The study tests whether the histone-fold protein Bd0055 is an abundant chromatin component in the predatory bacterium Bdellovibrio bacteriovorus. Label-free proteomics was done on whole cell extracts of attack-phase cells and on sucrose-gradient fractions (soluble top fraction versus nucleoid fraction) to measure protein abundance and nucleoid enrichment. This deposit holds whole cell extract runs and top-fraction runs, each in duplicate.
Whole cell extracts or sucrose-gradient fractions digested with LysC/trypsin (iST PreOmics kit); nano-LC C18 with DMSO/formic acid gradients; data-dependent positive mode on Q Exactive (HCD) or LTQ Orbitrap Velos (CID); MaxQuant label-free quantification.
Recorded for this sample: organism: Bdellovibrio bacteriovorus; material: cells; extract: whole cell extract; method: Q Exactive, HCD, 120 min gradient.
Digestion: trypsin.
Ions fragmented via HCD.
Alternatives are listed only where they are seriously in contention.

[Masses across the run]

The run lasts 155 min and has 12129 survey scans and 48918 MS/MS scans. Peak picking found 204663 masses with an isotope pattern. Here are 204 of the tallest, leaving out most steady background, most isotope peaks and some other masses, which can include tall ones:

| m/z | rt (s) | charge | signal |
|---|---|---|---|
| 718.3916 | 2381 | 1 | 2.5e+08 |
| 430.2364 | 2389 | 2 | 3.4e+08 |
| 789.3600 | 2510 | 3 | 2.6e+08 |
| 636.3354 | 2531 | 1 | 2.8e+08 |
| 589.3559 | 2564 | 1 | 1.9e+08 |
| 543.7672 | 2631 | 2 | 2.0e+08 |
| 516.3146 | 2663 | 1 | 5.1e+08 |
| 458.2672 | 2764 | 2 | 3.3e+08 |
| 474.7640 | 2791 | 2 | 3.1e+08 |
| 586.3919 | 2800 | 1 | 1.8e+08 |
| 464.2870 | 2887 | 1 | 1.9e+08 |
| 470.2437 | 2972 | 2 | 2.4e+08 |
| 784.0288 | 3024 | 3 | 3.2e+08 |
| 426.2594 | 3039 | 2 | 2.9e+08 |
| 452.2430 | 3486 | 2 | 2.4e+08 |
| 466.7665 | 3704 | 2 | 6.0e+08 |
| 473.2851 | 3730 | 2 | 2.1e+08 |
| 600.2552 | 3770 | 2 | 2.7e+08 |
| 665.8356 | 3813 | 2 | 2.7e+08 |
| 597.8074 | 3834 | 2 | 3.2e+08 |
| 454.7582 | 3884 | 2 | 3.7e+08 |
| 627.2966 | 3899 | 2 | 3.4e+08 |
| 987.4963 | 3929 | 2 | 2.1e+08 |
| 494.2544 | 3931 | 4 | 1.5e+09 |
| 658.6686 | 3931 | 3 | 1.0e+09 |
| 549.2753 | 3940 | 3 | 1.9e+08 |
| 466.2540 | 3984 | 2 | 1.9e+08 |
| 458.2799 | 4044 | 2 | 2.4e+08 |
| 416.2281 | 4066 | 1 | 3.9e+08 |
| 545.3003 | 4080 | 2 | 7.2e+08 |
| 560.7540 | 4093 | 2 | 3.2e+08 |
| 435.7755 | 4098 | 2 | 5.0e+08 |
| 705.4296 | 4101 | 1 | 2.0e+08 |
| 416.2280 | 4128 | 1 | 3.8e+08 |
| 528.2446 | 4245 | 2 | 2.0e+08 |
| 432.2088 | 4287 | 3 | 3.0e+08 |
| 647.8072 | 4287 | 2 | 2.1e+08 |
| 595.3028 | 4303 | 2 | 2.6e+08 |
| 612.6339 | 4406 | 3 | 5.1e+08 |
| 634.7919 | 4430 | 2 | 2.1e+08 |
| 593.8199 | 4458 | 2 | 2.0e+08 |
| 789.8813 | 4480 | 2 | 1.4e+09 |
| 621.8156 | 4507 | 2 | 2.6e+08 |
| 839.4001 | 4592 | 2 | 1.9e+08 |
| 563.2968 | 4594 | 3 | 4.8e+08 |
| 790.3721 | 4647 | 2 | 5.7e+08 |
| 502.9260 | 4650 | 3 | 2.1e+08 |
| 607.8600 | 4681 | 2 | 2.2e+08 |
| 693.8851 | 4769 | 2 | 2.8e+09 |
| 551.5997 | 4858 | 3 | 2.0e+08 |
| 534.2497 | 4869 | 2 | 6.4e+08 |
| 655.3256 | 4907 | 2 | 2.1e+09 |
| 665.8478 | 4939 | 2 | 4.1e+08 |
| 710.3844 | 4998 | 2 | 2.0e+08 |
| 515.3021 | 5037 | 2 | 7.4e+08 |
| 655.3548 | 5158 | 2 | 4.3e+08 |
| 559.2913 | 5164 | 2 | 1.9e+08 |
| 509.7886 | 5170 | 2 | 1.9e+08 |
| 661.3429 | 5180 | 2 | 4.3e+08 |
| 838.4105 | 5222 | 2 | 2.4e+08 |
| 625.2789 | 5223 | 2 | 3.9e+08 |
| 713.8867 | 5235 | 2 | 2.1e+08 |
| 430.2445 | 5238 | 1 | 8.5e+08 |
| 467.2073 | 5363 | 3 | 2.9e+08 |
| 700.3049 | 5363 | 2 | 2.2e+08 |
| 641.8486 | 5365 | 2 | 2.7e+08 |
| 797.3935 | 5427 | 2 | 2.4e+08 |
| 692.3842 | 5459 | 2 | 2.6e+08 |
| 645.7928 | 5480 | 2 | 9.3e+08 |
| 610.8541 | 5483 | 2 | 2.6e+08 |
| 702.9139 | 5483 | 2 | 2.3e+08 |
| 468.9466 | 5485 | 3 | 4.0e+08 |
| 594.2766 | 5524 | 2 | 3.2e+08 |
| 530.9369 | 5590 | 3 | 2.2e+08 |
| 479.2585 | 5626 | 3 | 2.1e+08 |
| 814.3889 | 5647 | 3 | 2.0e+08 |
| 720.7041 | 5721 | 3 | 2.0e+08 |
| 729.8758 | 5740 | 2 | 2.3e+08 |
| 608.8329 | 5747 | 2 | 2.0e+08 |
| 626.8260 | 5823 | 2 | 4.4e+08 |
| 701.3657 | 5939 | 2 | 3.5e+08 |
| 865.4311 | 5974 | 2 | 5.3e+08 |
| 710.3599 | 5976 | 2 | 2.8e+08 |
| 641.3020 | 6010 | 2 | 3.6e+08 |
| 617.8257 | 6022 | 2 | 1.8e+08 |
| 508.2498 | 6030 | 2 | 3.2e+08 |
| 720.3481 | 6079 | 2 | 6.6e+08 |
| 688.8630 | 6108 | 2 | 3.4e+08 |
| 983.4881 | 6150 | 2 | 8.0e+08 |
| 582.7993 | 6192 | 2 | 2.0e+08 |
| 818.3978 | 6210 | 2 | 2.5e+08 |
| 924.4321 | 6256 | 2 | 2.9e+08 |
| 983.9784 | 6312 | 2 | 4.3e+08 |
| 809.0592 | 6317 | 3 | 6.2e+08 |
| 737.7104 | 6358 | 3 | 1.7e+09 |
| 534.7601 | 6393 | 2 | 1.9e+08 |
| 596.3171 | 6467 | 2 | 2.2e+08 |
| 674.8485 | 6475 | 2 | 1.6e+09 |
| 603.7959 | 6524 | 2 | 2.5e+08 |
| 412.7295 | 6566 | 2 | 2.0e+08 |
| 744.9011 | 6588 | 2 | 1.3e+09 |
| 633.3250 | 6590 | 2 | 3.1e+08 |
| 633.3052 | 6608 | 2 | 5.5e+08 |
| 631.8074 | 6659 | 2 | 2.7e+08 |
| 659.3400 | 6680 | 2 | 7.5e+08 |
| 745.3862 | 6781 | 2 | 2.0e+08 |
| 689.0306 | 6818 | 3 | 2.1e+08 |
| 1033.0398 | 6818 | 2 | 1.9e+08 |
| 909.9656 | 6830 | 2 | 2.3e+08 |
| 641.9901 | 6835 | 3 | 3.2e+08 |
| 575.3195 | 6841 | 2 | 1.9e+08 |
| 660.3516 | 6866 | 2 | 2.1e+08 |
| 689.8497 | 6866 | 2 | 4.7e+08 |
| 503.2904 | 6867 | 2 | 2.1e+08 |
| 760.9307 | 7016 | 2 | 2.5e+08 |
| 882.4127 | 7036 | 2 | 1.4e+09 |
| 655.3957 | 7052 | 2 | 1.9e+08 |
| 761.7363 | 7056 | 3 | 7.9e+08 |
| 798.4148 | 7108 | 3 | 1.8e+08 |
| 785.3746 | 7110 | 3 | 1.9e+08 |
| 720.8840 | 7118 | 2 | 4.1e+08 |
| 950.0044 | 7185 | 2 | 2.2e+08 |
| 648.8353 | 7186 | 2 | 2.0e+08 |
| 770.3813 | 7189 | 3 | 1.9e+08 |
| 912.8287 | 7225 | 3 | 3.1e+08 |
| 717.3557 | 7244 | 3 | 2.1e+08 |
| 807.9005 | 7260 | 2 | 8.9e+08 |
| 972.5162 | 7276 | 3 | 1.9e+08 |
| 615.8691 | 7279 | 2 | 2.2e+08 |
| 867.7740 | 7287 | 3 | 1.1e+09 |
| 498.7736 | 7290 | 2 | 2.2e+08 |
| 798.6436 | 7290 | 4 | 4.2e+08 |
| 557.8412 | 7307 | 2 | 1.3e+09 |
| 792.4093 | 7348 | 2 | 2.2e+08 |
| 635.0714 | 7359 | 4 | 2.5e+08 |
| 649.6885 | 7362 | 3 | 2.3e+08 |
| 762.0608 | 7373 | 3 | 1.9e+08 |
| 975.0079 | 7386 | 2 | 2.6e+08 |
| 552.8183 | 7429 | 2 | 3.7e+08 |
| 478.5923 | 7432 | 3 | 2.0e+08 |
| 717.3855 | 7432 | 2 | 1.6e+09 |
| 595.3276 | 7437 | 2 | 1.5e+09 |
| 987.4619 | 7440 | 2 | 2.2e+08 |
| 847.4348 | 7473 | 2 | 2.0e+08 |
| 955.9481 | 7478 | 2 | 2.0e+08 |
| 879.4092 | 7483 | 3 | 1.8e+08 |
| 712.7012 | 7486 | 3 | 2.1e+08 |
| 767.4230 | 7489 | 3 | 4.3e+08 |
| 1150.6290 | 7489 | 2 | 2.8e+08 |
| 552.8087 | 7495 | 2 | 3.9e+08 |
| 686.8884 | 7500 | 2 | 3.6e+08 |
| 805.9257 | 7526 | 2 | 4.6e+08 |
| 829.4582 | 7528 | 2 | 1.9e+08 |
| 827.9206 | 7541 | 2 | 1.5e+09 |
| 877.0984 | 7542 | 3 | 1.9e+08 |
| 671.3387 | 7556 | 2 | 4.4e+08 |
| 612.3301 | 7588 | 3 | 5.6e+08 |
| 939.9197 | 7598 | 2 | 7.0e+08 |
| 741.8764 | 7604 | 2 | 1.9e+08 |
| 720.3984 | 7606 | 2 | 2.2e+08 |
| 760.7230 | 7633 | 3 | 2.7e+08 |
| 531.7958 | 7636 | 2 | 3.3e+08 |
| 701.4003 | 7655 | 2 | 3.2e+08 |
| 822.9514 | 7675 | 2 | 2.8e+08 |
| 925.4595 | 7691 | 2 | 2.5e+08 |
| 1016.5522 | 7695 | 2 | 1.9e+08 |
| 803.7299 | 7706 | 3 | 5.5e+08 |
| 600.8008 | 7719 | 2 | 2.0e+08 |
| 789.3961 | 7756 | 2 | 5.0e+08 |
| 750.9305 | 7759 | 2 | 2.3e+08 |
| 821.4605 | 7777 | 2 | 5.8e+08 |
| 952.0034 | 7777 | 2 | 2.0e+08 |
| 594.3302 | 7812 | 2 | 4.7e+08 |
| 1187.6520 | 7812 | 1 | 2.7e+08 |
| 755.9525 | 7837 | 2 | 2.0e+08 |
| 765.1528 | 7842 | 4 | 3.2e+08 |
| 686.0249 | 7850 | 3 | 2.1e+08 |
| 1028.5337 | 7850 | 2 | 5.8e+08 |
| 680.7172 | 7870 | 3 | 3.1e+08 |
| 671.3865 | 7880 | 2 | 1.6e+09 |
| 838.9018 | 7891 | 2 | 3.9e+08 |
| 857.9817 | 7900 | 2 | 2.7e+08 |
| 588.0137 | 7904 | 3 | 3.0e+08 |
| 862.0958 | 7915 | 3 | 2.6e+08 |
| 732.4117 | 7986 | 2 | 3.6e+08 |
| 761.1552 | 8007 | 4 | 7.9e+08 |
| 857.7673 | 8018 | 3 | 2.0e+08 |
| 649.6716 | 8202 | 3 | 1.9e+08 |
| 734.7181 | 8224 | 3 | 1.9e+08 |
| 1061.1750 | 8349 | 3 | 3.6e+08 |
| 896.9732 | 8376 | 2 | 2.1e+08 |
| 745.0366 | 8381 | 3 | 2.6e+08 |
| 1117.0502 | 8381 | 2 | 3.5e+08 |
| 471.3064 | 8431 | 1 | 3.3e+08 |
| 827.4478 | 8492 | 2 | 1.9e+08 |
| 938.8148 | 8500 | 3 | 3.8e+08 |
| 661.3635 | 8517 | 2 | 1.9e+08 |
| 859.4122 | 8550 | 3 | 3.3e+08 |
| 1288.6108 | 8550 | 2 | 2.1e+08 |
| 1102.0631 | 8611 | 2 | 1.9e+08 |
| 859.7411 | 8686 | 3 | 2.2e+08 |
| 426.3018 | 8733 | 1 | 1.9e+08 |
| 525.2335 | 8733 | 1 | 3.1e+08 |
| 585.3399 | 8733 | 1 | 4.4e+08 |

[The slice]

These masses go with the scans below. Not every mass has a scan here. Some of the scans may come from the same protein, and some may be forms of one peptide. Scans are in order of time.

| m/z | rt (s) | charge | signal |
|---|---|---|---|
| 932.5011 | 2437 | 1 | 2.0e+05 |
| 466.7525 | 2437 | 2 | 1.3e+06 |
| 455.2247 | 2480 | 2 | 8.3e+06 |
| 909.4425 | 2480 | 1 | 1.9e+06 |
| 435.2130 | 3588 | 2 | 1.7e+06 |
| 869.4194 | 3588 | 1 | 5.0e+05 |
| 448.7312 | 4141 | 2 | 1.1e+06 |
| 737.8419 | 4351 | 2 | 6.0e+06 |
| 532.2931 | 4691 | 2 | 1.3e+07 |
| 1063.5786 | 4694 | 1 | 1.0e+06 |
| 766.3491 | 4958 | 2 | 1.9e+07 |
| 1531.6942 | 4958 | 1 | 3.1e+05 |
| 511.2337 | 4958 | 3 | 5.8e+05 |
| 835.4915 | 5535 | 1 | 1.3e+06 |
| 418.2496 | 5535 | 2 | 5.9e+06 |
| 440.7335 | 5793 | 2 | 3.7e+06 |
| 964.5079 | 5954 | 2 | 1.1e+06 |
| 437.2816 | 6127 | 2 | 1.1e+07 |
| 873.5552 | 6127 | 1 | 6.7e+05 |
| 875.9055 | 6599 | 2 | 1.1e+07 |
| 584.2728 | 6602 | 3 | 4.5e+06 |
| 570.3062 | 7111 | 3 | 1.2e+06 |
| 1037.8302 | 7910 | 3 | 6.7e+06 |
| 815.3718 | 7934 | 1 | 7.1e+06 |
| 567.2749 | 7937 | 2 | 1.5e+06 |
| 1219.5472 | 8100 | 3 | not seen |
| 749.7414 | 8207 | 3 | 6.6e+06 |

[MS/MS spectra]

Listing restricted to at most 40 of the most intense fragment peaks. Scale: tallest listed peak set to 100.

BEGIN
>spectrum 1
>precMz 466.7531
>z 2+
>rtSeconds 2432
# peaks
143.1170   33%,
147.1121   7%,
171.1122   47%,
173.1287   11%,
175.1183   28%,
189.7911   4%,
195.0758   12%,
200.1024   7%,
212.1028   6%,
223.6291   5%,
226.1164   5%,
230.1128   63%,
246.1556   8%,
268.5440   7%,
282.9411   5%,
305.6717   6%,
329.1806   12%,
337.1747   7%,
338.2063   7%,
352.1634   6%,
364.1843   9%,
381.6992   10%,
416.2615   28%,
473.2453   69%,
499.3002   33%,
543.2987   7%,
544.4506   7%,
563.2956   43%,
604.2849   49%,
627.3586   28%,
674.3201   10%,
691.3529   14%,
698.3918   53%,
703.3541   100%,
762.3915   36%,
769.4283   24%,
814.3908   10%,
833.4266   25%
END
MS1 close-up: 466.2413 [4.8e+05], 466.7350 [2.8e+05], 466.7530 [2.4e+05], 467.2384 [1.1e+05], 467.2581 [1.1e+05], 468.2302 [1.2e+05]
Best candidate: VAAQM(ox)GLAR
Confidence in the match: firm, 99%
Close rivals: none close
Assigned peaks: 175.1183 [y1], 246.1556 [y2], 416.2615 [y4], 563.2956 [y5], 691.3529 [y6], 762.3915 [y7], 381.6992 [y7^2], 833.4266 [y8], 171.1122 [b2], 499.3002 [y5-CH4SO], 627.3586 [y6-CH4SO], 698.3918 [y7-CH4SO], 769.4283 [y8-CH4SO], 143.1170 [a2]

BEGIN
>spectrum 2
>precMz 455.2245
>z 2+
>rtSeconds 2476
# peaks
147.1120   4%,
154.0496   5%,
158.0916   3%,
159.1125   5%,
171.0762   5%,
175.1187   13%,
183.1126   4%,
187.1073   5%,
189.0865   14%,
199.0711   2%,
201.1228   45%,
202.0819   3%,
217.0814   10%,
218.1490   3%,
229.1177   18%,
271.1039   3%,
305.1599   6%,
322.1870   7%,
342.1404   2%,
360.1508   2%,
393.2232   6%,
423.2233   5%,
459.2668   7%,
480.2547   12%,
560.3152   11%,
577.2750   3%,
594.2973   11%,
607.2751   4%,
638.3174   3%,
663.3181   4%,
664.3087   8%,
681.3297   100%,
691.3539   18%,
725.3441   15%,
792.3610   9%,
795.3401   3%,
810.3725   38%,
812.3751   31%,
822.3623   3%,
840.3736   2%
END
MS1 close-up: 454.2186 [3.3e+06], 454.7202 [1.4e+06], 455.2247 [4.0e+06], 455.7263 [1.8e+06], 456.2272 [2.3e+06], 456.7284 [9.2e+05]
Best candidate: VESNSAFR
Confidence in the match: firm, 99%
Close rivals: none close
Assigned peaks: 175.1187 [y1], 322.1870 [y2], 393.2232 [y3], 480.2547 [y4], 594.2973 [y5], 681.3297 [y6], 810.3725 [y7], 229.1177 [b2], 158.0916 [y1-NH3], 305.1599 [y2-NH3], 577.2750 [y5-NH3], 663.3181 [y6-H2O], 664.3087 [y6-NH3], 792.3610 [y7-H2O], 201.1228 [a2], 189.0865 [internal ES-CO], 199.0711 [internal ES-H2O], 202.0819 [internal SN], 217.0814 [internal ES], 360.1508 [internal SNSA]

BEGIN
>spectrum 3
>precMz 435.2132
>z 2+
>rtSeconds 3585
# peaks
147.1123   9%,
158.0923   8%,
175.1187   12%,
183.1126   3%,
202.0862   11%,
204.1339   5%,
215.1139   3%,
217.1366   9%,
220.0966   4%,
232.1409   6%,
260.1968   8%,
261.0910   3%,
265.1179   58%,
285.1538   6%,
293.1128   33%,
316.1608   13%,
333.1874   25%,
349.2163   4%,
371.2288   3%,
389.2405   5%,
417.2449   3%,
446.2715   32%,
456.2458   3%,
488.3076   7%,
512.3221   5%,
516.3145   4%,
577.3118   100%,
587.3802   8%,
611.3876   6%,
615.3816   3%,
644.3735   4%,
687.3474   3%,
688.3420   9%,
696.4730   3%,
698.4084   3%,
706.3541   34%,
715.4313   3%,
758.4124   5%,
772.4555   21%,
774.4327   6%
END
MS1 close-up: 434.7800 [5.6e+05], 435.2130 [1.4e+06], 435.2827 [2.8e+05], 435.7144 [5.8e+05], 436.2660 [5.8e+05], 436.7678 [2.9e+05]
Best candidate: YEMITGR
Confidence in the match: firm, 99%
Close rivals: none close
Assigned peaks: 175.1187 [y1], 232.1409 [y2], 333.1874 [y3], 446.2715 [y4], 577.3118 [y5], 706.3541 [y6], 293.1128 [b2], 158.0923 [y1-NH3], 215.1139 [y2-NH3], 316.1608 [y3-NH3], 688.3420 [y6-H2O], 265.1179 [a2], 261.0910 [internal EM]

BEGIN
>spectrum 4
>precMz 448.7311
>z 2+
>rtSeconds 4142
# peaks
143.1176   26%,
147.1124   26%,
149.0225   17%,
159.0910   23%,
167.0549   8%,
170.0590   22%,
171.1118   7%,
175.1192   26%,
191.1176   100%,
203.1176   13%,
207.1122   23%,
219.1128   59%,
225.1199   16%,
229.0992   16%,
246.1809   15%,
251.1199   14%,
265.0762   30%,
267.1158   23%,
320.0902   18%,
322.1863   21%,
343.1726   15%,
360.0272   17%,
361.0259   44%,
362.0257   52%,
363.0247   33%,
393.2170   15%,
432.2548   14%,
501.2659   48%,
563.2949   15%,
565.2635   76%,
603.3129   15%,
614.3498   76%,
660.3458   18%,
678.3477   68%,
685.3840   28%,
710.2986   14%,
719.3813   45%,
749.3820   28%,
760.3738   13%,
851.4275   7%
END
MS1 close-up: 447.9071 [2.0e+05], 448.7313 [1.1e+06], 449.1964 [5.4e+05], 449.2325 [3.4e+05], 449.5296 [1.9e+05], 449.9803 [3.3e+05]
Best candidate: FAIGDM(ox)VK
Confidence in the match: firm, 99%
Close rivals: none close
Assigned peaks: 147.1124 [y1], 246.1809 [y2], 393.2170 [y3], 565.2635 [y5], 678.3477 [y6], 749.3820 [y7], 219.1128 [b2], 501.2659 [y5-CH4SO], 614.3498 [y6-CH4SO], 685.3840 [y7-CH4SO], 191.1176 [a2], 320.0902 [internal GDM(ox)]

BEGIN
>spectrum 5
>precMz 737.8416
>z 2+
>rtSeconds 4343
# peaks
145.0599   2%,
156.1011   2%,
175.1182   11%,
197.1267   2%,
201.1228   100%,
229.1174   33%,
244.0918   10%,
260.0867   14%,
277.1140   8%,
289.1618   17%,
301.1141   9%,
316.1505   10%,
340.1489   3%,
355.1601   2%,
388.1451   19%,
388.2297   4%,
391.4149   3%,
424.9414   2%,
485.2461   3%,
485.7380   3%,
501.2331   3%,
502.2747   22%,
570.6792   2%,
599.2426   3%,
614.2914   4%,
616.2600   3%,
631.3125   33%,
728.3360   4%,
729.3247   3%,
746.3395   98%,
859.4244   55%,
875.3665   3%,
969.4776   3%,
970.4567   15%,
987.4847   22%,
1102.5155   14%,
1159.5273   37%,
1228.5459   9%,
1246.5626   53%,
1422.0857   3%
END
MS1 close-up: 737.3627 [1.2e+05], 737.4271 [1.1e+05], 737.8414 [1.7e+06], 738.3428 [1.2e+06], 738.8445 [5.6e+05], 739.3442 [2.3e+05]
Best candidate: DISGDQIDENVNR
Confidence in the match: firm, 99%
Close rivals: none close
Assigned peaks: 175.1182 [y1], 289.1618 [y2], 388.2297 [y3], 502.2747 [y4], 631.3125 [y5], 746.3395 [y6], 859.4244 [y7], 987.4847 [y8], 1102.5155 [y9], 1159.5273 [y10], 1246.5626 [y11], 229.1174 [b2], 316.1505 [b3], 616.2600 [b6], 485.2461 [y4-NH3], 614.2914 [y5-NH3], 728.3360 [y6-H2O], 969.4776 [y8-H2O], 970.4567 [y8-NH3], 485.7380 [y8-NH3^2], 1228.5459 [y11-H2O], 355.1601 [b4-H2O], 201.1228 [a2], 729.3247 [precursor-NH3^2], 145.0599 [internal SG], 244.0918 [internal DQ], 260.0867 [internal SGD], 301.1141 [internal GDQ], 388.1451 [internal SGDQ]

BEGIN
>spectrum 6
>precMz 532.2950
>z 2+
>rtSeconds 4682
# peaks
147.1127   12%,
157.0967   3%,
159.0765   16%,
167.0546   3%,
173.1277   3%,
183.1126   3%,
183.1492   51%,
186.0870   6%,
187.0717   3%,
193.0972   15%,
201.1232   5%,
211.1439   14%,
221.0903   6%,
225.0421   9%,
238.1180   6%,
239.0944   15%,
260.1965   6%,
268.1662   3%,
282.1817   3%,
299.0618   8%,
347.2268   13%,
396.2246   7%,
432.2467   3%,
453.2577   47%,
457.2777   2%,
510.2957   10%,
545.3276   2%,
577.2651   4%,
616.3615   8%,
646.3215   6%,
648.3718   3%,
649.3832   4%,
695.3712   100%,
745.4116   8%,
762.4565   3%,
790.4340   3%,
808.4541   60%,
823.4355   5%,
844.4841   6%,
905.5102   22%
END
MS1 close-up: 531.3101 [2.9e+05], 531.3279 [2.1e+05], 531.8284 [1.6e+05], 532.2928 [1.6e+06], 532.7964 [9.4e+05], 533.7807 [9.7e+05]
Best candidate: ASPLGQYSLK
Confidence in the match: firm, 99%
Close rivals: none close
Assigned peaks: 147.1127 [y1], 260.1965 [y2], 347.2268 [y3], 510.2957 [y4], 695.3712 [y6], 808.4541 [y7], 905.5102 [y8], 453.2577 [y8^2], 159.0765 [b2], 238.1180 [b3-H2O], 173.1277 [internal SL-CO], 183.1126 [internal SL-H2O], 183.1492 [internal PL-CO], 186.0870 [internal GQ], 201.1232 [internal SL], 211.1439 [internal PL], 268.1662 [internal PLG], 396.2246 [internal PLGQ], 646.3215 [internal PLGQYS]
Likely co-fragmented peptide: GYVEALGVEK [z=2] - 221.0903 [b2], 432.2467 [y4], 545.3276 [y5], 616.3615 [y6], 745.4116 [y7]

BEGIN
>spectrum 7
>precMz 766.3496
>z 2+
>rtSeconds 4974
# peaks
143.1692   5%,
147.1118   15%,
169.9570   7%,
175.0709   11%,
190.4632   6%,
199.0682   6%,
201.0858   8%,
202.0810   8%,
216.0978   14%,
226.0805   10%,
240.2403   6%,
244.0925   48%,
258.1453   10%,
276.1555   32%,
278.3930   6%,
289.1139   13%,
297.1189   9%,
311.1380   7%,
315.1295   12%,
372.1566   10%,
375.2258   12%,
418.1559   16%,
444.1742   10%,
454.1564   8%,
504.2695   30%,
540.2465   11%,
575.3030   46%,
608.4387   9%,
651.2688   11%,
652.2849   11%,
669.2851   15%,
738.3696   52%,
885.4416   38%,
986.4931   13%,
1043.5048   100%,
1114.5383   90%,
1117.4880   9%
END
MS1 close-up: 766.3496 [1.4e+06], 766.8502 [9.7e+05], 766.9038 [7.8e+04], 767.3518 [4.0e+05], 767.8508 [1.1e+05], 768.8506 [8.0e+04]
Best candidate: SSNEAGTFYAEVEK
Confidence in the match: firm, 99%
Close rivals: none close
Assigned peaks: 147.1118 [y1], 276.1555 [y2], 375.2258 [y3], 504.2695 [y4], 575.3030 [y5], 738.3696 [y6], 885.4416 [y7], 986.4931 [y8], 1043.5048 [y9], 1114.5383 [y10], 175.0709 [b2], 289.1139 [b3], 418.1559 [b4], 258.1453 [y2-H2O], 201.0858 [internal EA], 202.0810 [internal SN], 216.0978 [internal NE-CO], 226.0805 [internal NE-H2O], 244.0925 [internal NE], 297.1189 [internal NEA-H2O], 311.1380 [internal FY], 315.1295 [internal NEA]

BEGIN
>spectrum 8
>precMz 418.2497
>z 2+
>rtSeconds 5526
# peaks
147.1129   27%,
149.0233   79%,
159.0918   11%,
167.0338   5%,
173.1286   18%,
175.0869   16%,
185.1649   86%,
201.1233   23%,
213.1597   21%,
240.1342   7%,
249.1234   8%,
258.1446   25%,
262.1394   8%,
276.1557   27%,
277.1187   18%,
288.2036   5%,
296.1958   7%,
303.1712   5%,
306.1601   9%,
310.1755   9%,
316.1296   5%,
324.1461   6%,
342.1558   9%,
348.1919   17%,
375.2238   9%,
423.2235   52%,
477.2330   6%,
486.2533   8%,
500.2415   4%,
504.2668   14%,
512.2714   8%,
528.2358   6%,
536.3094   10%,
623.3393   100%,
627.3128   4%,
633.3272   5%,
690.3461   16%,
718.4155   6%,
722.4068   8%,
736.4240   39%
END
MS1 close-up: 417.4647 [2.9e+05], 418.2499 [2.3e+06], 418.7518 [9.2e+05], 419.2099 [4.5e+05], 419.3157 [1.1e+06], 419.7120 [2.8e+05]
Best candidate: VLSLFEK
Confidence in the match: firm, 99%
Close rivals: none close
Assigned peaks: 147.1129 [y1], 276.1557 [y2], 423.2235 [y3], 536.3094 [y4], 623.3393 [y5], 736.4240 [y6], 213.1597 [b2], 258.1446 [y2-H2O], 303.1712 [y5-H2O^2], 718.4155 [y6-H2O], 185.1649 [a2], 173.1286 [internal LS-CO], 201.1233 [internal LS], 249.1234 [internal FE-CO], 277.1187 [internal FE], 348.1919 [internal SLF], 477.2330 [internal SLFE]

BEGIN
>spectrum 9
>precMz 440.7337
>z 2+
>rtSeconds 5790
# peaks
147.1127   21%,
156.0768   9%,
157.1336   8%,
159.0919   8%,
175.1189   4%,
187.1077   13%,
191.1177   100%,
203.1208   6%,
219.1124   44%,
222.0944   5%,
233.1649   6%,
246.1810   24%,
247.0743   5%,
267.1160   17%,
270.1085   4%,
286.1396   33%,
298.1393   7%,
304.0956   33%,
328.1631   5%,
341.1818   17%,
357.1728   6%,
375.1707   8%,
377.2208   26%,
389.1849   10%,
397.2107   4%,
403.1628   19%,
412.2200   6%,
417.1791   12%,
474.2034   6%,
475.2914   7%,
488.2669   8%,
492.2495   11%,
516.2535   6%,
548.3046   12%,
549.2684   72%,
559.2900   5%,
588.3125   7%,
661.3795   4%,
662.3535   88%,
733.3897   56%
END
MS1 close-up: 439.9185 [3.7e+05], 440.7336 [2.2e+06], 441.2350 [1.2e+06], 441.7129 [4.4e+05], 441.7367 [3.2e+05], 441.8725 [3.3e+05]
Compared with scan 4, this peptide measures about 15.99 Da lighter. Recurring here: that scan's b2, y1 and y2. Moved by the same mass: scan 4's y3 to 377.2208, y5 to 549.2684, y6 to 662.3535, y7 to 733.3897.
Best candidate: FAIGDMVK
Confidence in the match: firm, 99%
Close rivals: none close
Assigned peaks: 147.1127 [y1], 246.1810 [y2], 377.2208 [y3], 492.2495 [y4], 549.2684 [y5], 662.3535 [y6], 733.3897 [y7], 219.1124 [b2], 191.1177 [a2], 247.0743 [internal DM], 286.1396 [internal IGD], 304.0956 [internal GDM], 403.1628 [internal GDMV], 417.1791 [internal IGDM]

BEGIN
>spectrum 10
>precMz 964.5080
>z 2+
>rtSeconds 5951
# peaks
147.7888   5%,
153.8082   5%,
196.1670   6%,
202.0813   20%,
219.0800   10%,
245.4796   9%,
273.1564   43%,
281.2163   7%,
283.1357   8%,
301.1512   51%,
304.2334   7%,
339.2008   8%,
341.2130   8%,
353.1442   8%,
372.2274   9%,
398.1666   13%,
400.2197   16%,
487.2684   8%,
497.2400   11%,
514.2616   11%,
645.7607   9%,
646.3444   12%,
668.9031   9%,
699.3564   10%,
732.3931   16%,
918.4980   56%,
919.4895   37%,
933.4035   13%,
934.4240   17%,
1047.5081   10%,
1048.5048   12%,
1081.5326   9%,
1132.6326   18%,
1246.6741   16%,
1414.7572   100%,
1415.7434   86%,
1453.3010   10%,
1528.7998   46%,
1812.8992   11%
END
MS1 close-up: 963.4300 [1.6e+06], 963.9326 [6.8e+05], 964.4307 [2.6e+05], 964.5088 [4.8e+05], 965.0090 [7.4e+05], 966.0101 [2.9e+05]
Best candidate: SGGVVNPANTISVQDLQTK
Confidence in the match: good, 90%
Close rivals: none close
Assigned peaks: 732.3931 [y6], 918.4980 [y8], 1132.6326 [y10], 1246.6741 [y11], 1414.7572 [y13], 1528.7998 [y14], 202.0813 [b3], 301.1512 [b4], 400.2197 [b5], 514.2616 [b6], 699.3564 [y13-NH3^2], 283.1357 [b4-H2O], 497.2400 [b6-NH3], 273.1564 [a4], 372.2274 [a5]

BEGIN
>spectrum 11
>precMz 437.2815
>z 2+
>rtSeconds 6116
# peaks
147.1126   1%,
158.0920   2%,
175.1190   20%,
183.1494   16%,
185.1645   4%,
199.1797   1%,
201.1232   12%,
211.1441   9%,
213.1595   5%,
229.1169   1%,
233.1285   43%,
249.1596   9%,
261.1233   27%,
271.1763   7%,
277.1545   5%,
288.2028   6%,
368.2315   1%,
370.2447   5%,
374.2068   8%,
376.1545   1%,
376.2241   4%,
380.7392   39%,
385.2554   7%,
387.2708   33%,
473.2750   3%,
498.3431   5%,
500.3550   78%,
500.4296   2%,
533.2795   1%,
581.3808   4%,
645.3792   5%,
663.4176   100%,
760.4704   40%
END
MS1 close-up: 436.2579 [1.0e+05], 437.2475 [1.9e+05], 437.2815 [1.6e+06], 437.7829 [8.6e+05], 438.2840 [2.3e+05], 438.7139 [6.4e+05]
Best candidate: LPYIVLR
Confidence in the match: firm, 99%
Close rivals: none close
Assigned peaks: 175.1190 [y1], 288.2028 [y2], 387.2708 [y3], 500.3550 [y4], 663.4176 [y5], 760.4704 [y6], 380.7392 [y6^2], 211.1441 [b2], 374.2068 [b3], 158.0920 [y1-NH3], 271.1763 [y2-NH3], 370.2447 [y3-NH3], 183.1494 [a2], 185.1645 [internal IV-CO], 213.1595 [internal IV], 233.1285 [internal PY-CO], 249.1596 [internal YI-CO], 261.1233 [internal PY], 277.1545 [internal YI], 376.2241 [internal YIV], 473.2750 [internal PYIV]

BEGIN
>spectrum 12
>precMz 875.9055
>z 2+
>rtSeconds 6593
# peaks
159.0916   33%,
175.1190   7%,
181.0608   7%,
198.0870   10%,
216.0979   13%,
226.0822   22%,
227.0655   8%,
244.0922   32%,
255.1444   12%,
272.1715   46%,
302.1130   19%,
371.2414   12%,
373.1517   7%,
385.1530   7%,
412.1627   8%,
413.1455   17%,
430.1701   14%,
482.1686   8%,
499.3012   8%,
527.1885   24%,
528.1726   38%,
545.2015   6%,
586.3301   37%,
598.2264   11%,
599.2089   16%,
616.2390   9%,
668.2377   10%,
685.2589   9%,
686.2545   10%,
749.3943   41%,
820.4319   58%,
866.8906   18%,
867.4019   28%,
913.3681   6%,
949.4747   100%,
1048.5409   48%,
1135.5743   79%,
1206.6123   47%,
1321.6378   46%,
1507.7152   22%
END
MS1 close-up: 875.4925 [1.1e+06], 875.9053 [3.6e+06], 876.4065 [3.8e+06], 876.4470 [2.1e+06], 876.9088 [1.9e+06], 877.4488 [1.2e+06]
Best candidate: QDWDASVEAYSQVPR
Confidence in the match: firm, 99%
Close rivals: none close
Assigned peaks: 175.1190 [y1], 272.1715 [y2], 371.2414 [y3], 499.3012 [y4], 586.3301 [y5], 749.3943 [y6], 820.4319 [y7], 949.4747 [y8], 1048.5409 [y9], 1135.5743 [y10], 1206.6123 [y11], 1321.6378 [y12], 1507.7152 [y13], 244.0922 [b2], 430.1701 [b3], 545.2015 [b4], 616.2390 [b5], 255.1444 [y2-NH3], 226.0822 [b2-H2O], 227.0655 [b2-NH3], 412.1627 [b3-H2O], 413.1455 [b3-NH3], 527.1885 [b4-H2O], 528.1726 [b4-NH3], 598.2264 [b5-H2O], 599.2089 [b5-NH3], 685.2589 [b6-H2O], 913.3681 [b8-H2O], 216.0979 [a2], 302.1130 [internal DW], 373.1517 [internal WDA], 159.0916 [imm(W)]

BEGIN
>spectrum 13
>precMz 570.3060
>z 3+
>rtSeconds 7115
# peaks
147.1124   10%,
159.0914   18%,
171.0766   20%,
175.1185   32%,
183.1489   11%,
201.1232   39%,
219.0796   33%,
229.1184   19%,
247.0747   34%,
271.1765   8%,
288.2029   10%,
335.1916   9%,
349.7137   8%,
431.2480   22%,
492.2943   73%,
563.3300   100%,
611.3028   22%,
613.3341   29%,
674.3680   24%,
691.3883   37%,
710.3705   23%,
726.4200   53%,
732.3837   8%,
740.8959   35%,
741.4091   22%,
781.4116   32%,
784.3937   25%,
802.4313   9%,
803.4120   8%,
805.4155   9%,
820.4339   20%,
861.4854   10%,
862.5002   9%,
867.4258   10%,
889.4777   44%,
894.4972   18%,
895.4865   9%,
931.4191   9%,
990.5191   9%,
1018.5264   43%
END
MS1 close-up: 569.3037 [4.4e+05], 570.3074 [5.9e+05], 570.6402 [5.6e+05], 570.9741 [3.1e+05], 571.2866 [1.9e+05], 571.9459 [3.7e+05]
Best candidate: VELRDLYEQAGFIR
Confidence in the match: firm, 99%
Close rivals: none close
Assigned peaks: 175.1185 [y1], 288.2029 [y2], 492.2943 [y4], 563.3300 [y5], 691.3883 [y6], 820.4339 [y7], 740.8959 [y12^2], 805.4155 [y13^2], 229.1184 [b2], 613.3341 [b5], 726.4200 [b6], 889.4777 [b7], 1018.5264 [b8], 271.1765 [y2-NH3], 674.3680 [y6-NH3], 802.4313 [y7-H2O], 803.4120 [y7-NH3], 732.3837 [y12-NH3^2], 201.1232 [a2], 861.4854 [a7], 990.5191 [a8]
Likely co-fragmented peptide: DMIAVFETSK [z=2] - 147.1124 [y1], 247.0747 [b2], 335.1916 [y3], 611.3028 [y5], 710.3705 [y6], 781.4116 [y7], 894.4972 [y8]

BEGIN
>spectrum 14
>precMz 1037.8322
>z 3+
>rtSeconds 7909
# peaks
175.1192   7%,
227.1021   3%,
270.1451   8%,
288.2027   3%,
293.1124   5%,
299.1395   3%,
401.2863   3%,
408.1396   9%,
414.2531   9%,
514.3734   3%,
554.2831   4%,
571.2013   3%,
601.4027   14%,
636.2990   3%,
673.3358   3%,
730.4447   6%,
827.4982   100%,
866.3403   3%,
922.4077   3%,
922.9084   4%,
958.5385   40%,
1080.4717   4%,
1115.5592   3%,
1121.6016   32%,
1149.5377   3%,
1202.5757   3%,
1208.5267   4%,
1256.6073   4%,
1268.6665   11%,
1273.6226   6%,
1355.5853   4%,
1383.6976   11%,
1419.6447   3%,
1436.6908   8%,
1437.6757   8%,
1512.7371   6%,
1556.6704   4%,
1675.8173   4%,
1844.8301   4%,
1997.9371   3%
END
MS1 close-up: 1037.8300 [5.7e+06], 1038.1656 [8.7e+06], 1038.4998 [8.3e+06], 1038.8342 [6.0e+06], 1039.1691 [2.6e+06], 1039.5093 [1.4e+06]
Best candidate: SSLSNFQTLHSAYYEDFYMPESLLLR
Confidence in the match: firm, 99%
Close rivals: none close
Assigned peaks: 175.1192 [y1], 288.2027 [y2], 401.2863 [y3], 514.3734 [y4], 601.4027 [y5], 730.4447 [y6], 827.4982 [y7], 414.2531 [y7^2], 958.5385 [y8], 1121.6016 [y9], 1268.6665 [y10], 1383.6976 [y11], 1512.7371 [y12], 1675.8173 [y13], 636.2990 [b6], 1202.5757 [b11], 1273.6226 [b12], 1436.6908 [b13], 922.4077 [b16^2], 270.1451 [b3-H2O], 1419.6447 [b13-NH3], 227.1021 [internal PE], 293.1124 [internal YE], 408.1396 [internal YED], 571.2013 [internal YYED], 922.9084 [b16^2 M+1]

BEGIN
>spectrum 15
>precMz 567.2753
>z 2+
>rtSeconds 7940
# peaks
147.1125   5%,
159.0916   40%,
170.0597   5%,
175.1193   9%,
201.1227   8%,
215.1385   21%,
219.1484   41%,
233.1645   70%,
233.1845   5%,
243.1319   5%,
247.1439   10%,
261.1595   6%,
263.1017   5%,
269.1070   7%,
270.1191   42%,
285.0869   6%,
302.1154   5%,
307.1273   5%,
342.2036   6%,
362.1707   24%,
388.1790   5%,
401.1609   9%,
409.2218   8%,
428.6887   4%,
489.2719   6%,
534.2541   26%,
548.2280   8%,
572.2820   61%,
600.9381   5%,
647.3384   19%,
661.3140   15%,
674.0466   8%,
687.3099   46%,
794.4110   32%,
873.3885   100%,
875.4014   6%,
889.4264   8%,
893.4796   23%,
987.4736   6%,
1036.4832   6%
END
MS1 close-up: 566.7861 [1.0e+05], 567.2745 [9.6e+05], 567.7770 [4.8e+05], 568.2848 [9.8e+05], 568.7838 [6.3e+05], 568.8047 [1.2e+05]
Best candidate: FIWDYFSR
Confidence in the match: tentative, 50%
Close rivals: FLWDYFSR, tentative, 50%
Assigned peaks (best match): 175.1193 [y1], 409.2218 [y3], 572.2820 [y4], 687.3099 [y5], 873.3885 [y6], 261.1595 [b2], 428.6887 [y6-NH3^2], 233.1645 [a2], 302.1154 [internal WD], 159.0916 [imm(W)]

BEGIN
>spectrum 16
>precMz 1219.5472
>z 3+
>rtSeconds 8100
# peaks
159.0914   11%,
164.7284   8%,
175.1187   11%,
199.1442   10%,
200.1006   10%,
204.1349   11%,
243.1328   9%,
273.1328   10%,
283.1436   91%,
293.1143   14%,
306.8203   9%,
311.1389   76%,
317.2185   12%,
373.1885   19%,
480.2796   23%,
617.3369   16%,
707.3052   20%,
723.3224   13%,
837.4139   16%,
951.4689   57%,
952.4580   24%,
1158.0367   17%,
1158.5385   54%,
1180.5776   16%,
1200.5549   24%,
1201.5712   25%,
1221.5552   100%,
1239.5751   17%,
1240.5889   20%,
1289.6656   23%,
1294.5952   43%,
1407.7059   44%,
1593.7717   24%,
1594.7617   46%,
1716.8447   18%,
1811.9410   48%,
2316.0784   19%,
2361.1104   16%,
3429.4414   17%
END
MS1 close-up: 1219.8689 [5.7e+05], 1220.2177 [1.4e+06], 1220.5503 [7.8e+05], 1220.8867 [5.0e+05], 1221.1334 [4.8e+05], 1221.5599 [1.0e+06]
Best candidate: FYIENGYEYYPFQGEYWLDEVGNYHYLGK
Confidence in the match: good, 90%
Close rivals: none close
Assigned peaks: 204.1349 [y2], 317.2185 [y3], 480.2796 [y4], 617.3369 [y5], 951.4689 [y8], 1294.5952 [y11], 1407.7059 [y12], 1593.7717 [y13], 1158.0367 [y19^2], 1239.5751 [y20^2], 311.1389 [b2], 707.3052 [b6-NH3], 283.1436 [a2], 243.1328 [internal IE], 293.1143 [internal YE], 373.1885 [internal PFQ], 159.0914 [imm(W)]

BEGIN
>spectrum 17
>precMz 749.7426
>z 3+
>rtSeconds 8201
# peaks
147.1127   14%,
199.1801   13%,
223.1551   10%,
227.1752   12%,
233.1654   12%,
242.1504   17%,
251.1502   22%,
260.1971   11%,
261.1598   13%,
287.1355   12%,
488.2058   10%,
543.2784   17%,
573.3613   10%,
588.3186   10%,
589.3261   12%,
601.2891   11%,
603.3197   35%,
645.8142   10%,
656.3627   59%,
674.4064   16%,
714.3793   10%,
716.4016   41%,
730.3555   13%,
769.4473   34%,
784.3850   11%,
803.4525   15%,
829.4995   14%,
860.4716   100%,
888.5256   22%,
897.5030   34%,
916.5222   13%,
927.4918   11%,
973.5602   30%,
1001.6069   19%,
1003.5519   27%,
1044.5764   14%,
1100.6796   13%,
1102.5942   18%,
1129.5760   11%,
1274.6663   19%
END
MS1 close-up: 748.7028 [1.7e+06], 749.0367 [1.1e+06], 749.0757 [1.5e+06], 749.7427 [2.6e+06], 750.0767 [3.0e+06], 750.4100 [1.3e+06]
Best candidate: KADDLILQFTELGETAELLK
Confidence in the match: firm, 99%
Close rivals: none close
Assigned peaks: 147.1127 [y1], 260.1971 [y2], 573.3613 [y5], 674.4064 [y6], 803.4525 [y7], 860.4716 [y8], 973.5602 [y9], 1102.5942 [y10], 543.2784 [b5], 656.3627 [b6], 769.4473 [b7], 897.5030 [b8], 1044.5764 [b9], 1274.6663 [b11], 714.3793 [b13-NH3^2], 199.1801 [internal LI-CO], 227.1752 [internal LI], 242.1504 [internal LQ]
Likely co-fragmented peptide: FLVENGVPAMAISSLLTQAQR [z=3] - 261.1598 [b2], 603.3197 [y5], 716.4016 [y6], 916.5222 [y8], 927.4918 [b9], 1003.5519 [y9], 1129.5760 [b11]

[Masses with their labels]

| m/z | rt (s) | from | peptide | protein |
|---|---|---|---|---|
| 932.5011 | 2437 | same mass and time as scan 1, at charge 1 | VAAQM(ox)GLAR | Tetratricopeptide repeat protein (Q6MPL8) |
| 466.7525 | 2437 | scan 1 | VAAQM(ox)GLAR | Tetratricopeptide repeat protein (Q6MPL8) |
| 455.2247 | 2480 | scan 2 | VESNSAFR | Tetratricopeptide repeat protein (Q6MPL8) |
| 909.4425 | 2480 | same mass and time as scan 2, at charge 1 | VESNSAFR | Tetratricopeptide repeat protein (Q6MPL8) |
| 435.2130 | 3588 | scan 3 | YEMITGR | Tetratricopeptide repeat protein (Q6MPL8) |
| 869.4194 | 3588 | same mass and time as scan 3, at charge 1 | YEMITGR | Tetratricopeptide repeat protein (Q6MPL8) |
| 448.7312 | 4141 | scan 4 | FAIGDM(ox)VK | Tetratricopeptide repeat protein (Q6MPL8) |
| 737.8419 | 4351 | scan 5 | DISGDQIDENVNR | Tetratricopeptide repeat protein (Q6MPL8) |
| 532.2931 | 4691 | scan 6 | ASPLGQYSLK | Tetratricopeptide repeat protein (Q6MPL8) |
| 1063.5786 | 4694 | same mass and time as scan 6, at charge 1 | ASPLGQYSLK | Tetratricopeptide repeat protein (Q6MPL8) |
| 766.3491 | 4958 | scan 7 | SSNEAGTFYAEVEK | Tetratricopeptide repeat protein (Q6MPL8) |
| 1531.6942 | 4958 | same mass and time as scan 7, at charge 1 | SSNEAGTFYAEVEK | Tetratricopeptide repeat protein (Q6MPL8) |
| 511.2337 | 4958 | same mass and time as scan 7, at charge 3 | SSNEAGTFYAEVEK | Tetratricopeptide repeat protein (Q6MPL8) |
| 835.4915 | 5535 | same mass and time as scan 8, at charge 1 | VLSLFEK | Tetratricopeptide repeat protein (Q6MPL8) |
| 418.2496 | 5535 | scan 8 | VLSLFEK | Tetratricopeptide repeat protein (Q6MPL8) |
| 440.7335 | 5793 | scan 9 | FAIGDMVK | Tetratricopeptide repeat protein (Q6MPL8) |
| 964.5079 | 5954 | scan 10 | SGGVVNPANTISVQDLQTK | Transcriptional regulator, LysR family (Q6MID3) |
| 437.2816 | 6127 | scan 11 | LPYIVLR | Tetratricopeptide repeat protein (Q6MPL8) |
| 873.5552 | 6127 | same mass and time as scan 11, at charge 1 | LPYIVLR | Tetratricopeptide repeat protein (Q6MPL8) |
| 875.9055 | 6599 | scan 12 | QDWDASVEAYSQVPR | Tetratricopeptide repeat protein (Q6MPL8) |
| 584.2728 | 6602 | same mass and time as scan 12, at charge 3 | QDWDASVEAYSQVPR | Tetratricopeptide repeat protein (Q6MPL8) |
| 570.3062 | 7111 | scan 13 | VELRDLYEQAGFIR | Tetratricopeptide repeat protein (Q6MPL8) |
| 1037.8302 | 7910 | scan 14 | SSLSNFQTLHSAYYEDFYMPESLLLR | Tetratricopeptide repeat protein (Q6MPL8) |
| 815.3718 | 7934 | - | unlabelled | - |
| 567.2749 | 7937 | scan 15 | FIWDYFSR (I or L uncertain) | Transcriptional regulator, LysR family (Q6MID3) |
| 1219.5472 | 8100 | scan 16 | FYIENGYEYYPFQGEYWLDEVGNYHYLGK | Tetratricopeptide repeat protein (Q6MPL8) |
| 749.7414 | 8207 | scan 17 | KADDLILQFTELGETAELLK | Transcriptional regulator, LysR family (Q6MID3) |

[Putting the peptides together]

- Scans 1, 2, 3, 4, 5, 6, 7, 8, 9, 11, 12, 13, 14 and 16: 13 peptides of Tetratricopeptide repeat protein (Bd0831, Q6MPL8). These scans cover residues 235-243, 249-263, 287-312, 328-334, 349-362, 377-383, 408-425, 436-443, 451-471, 483-495 and 497-525 of its 529 residues.
- Scans 10, 15 and 17: 3 peptides of Transcriptional regulator, LysR family (Bd3229, Q6MID3). These scans cover residues 32-51, 168-186 and 241-248 of its 255 residues.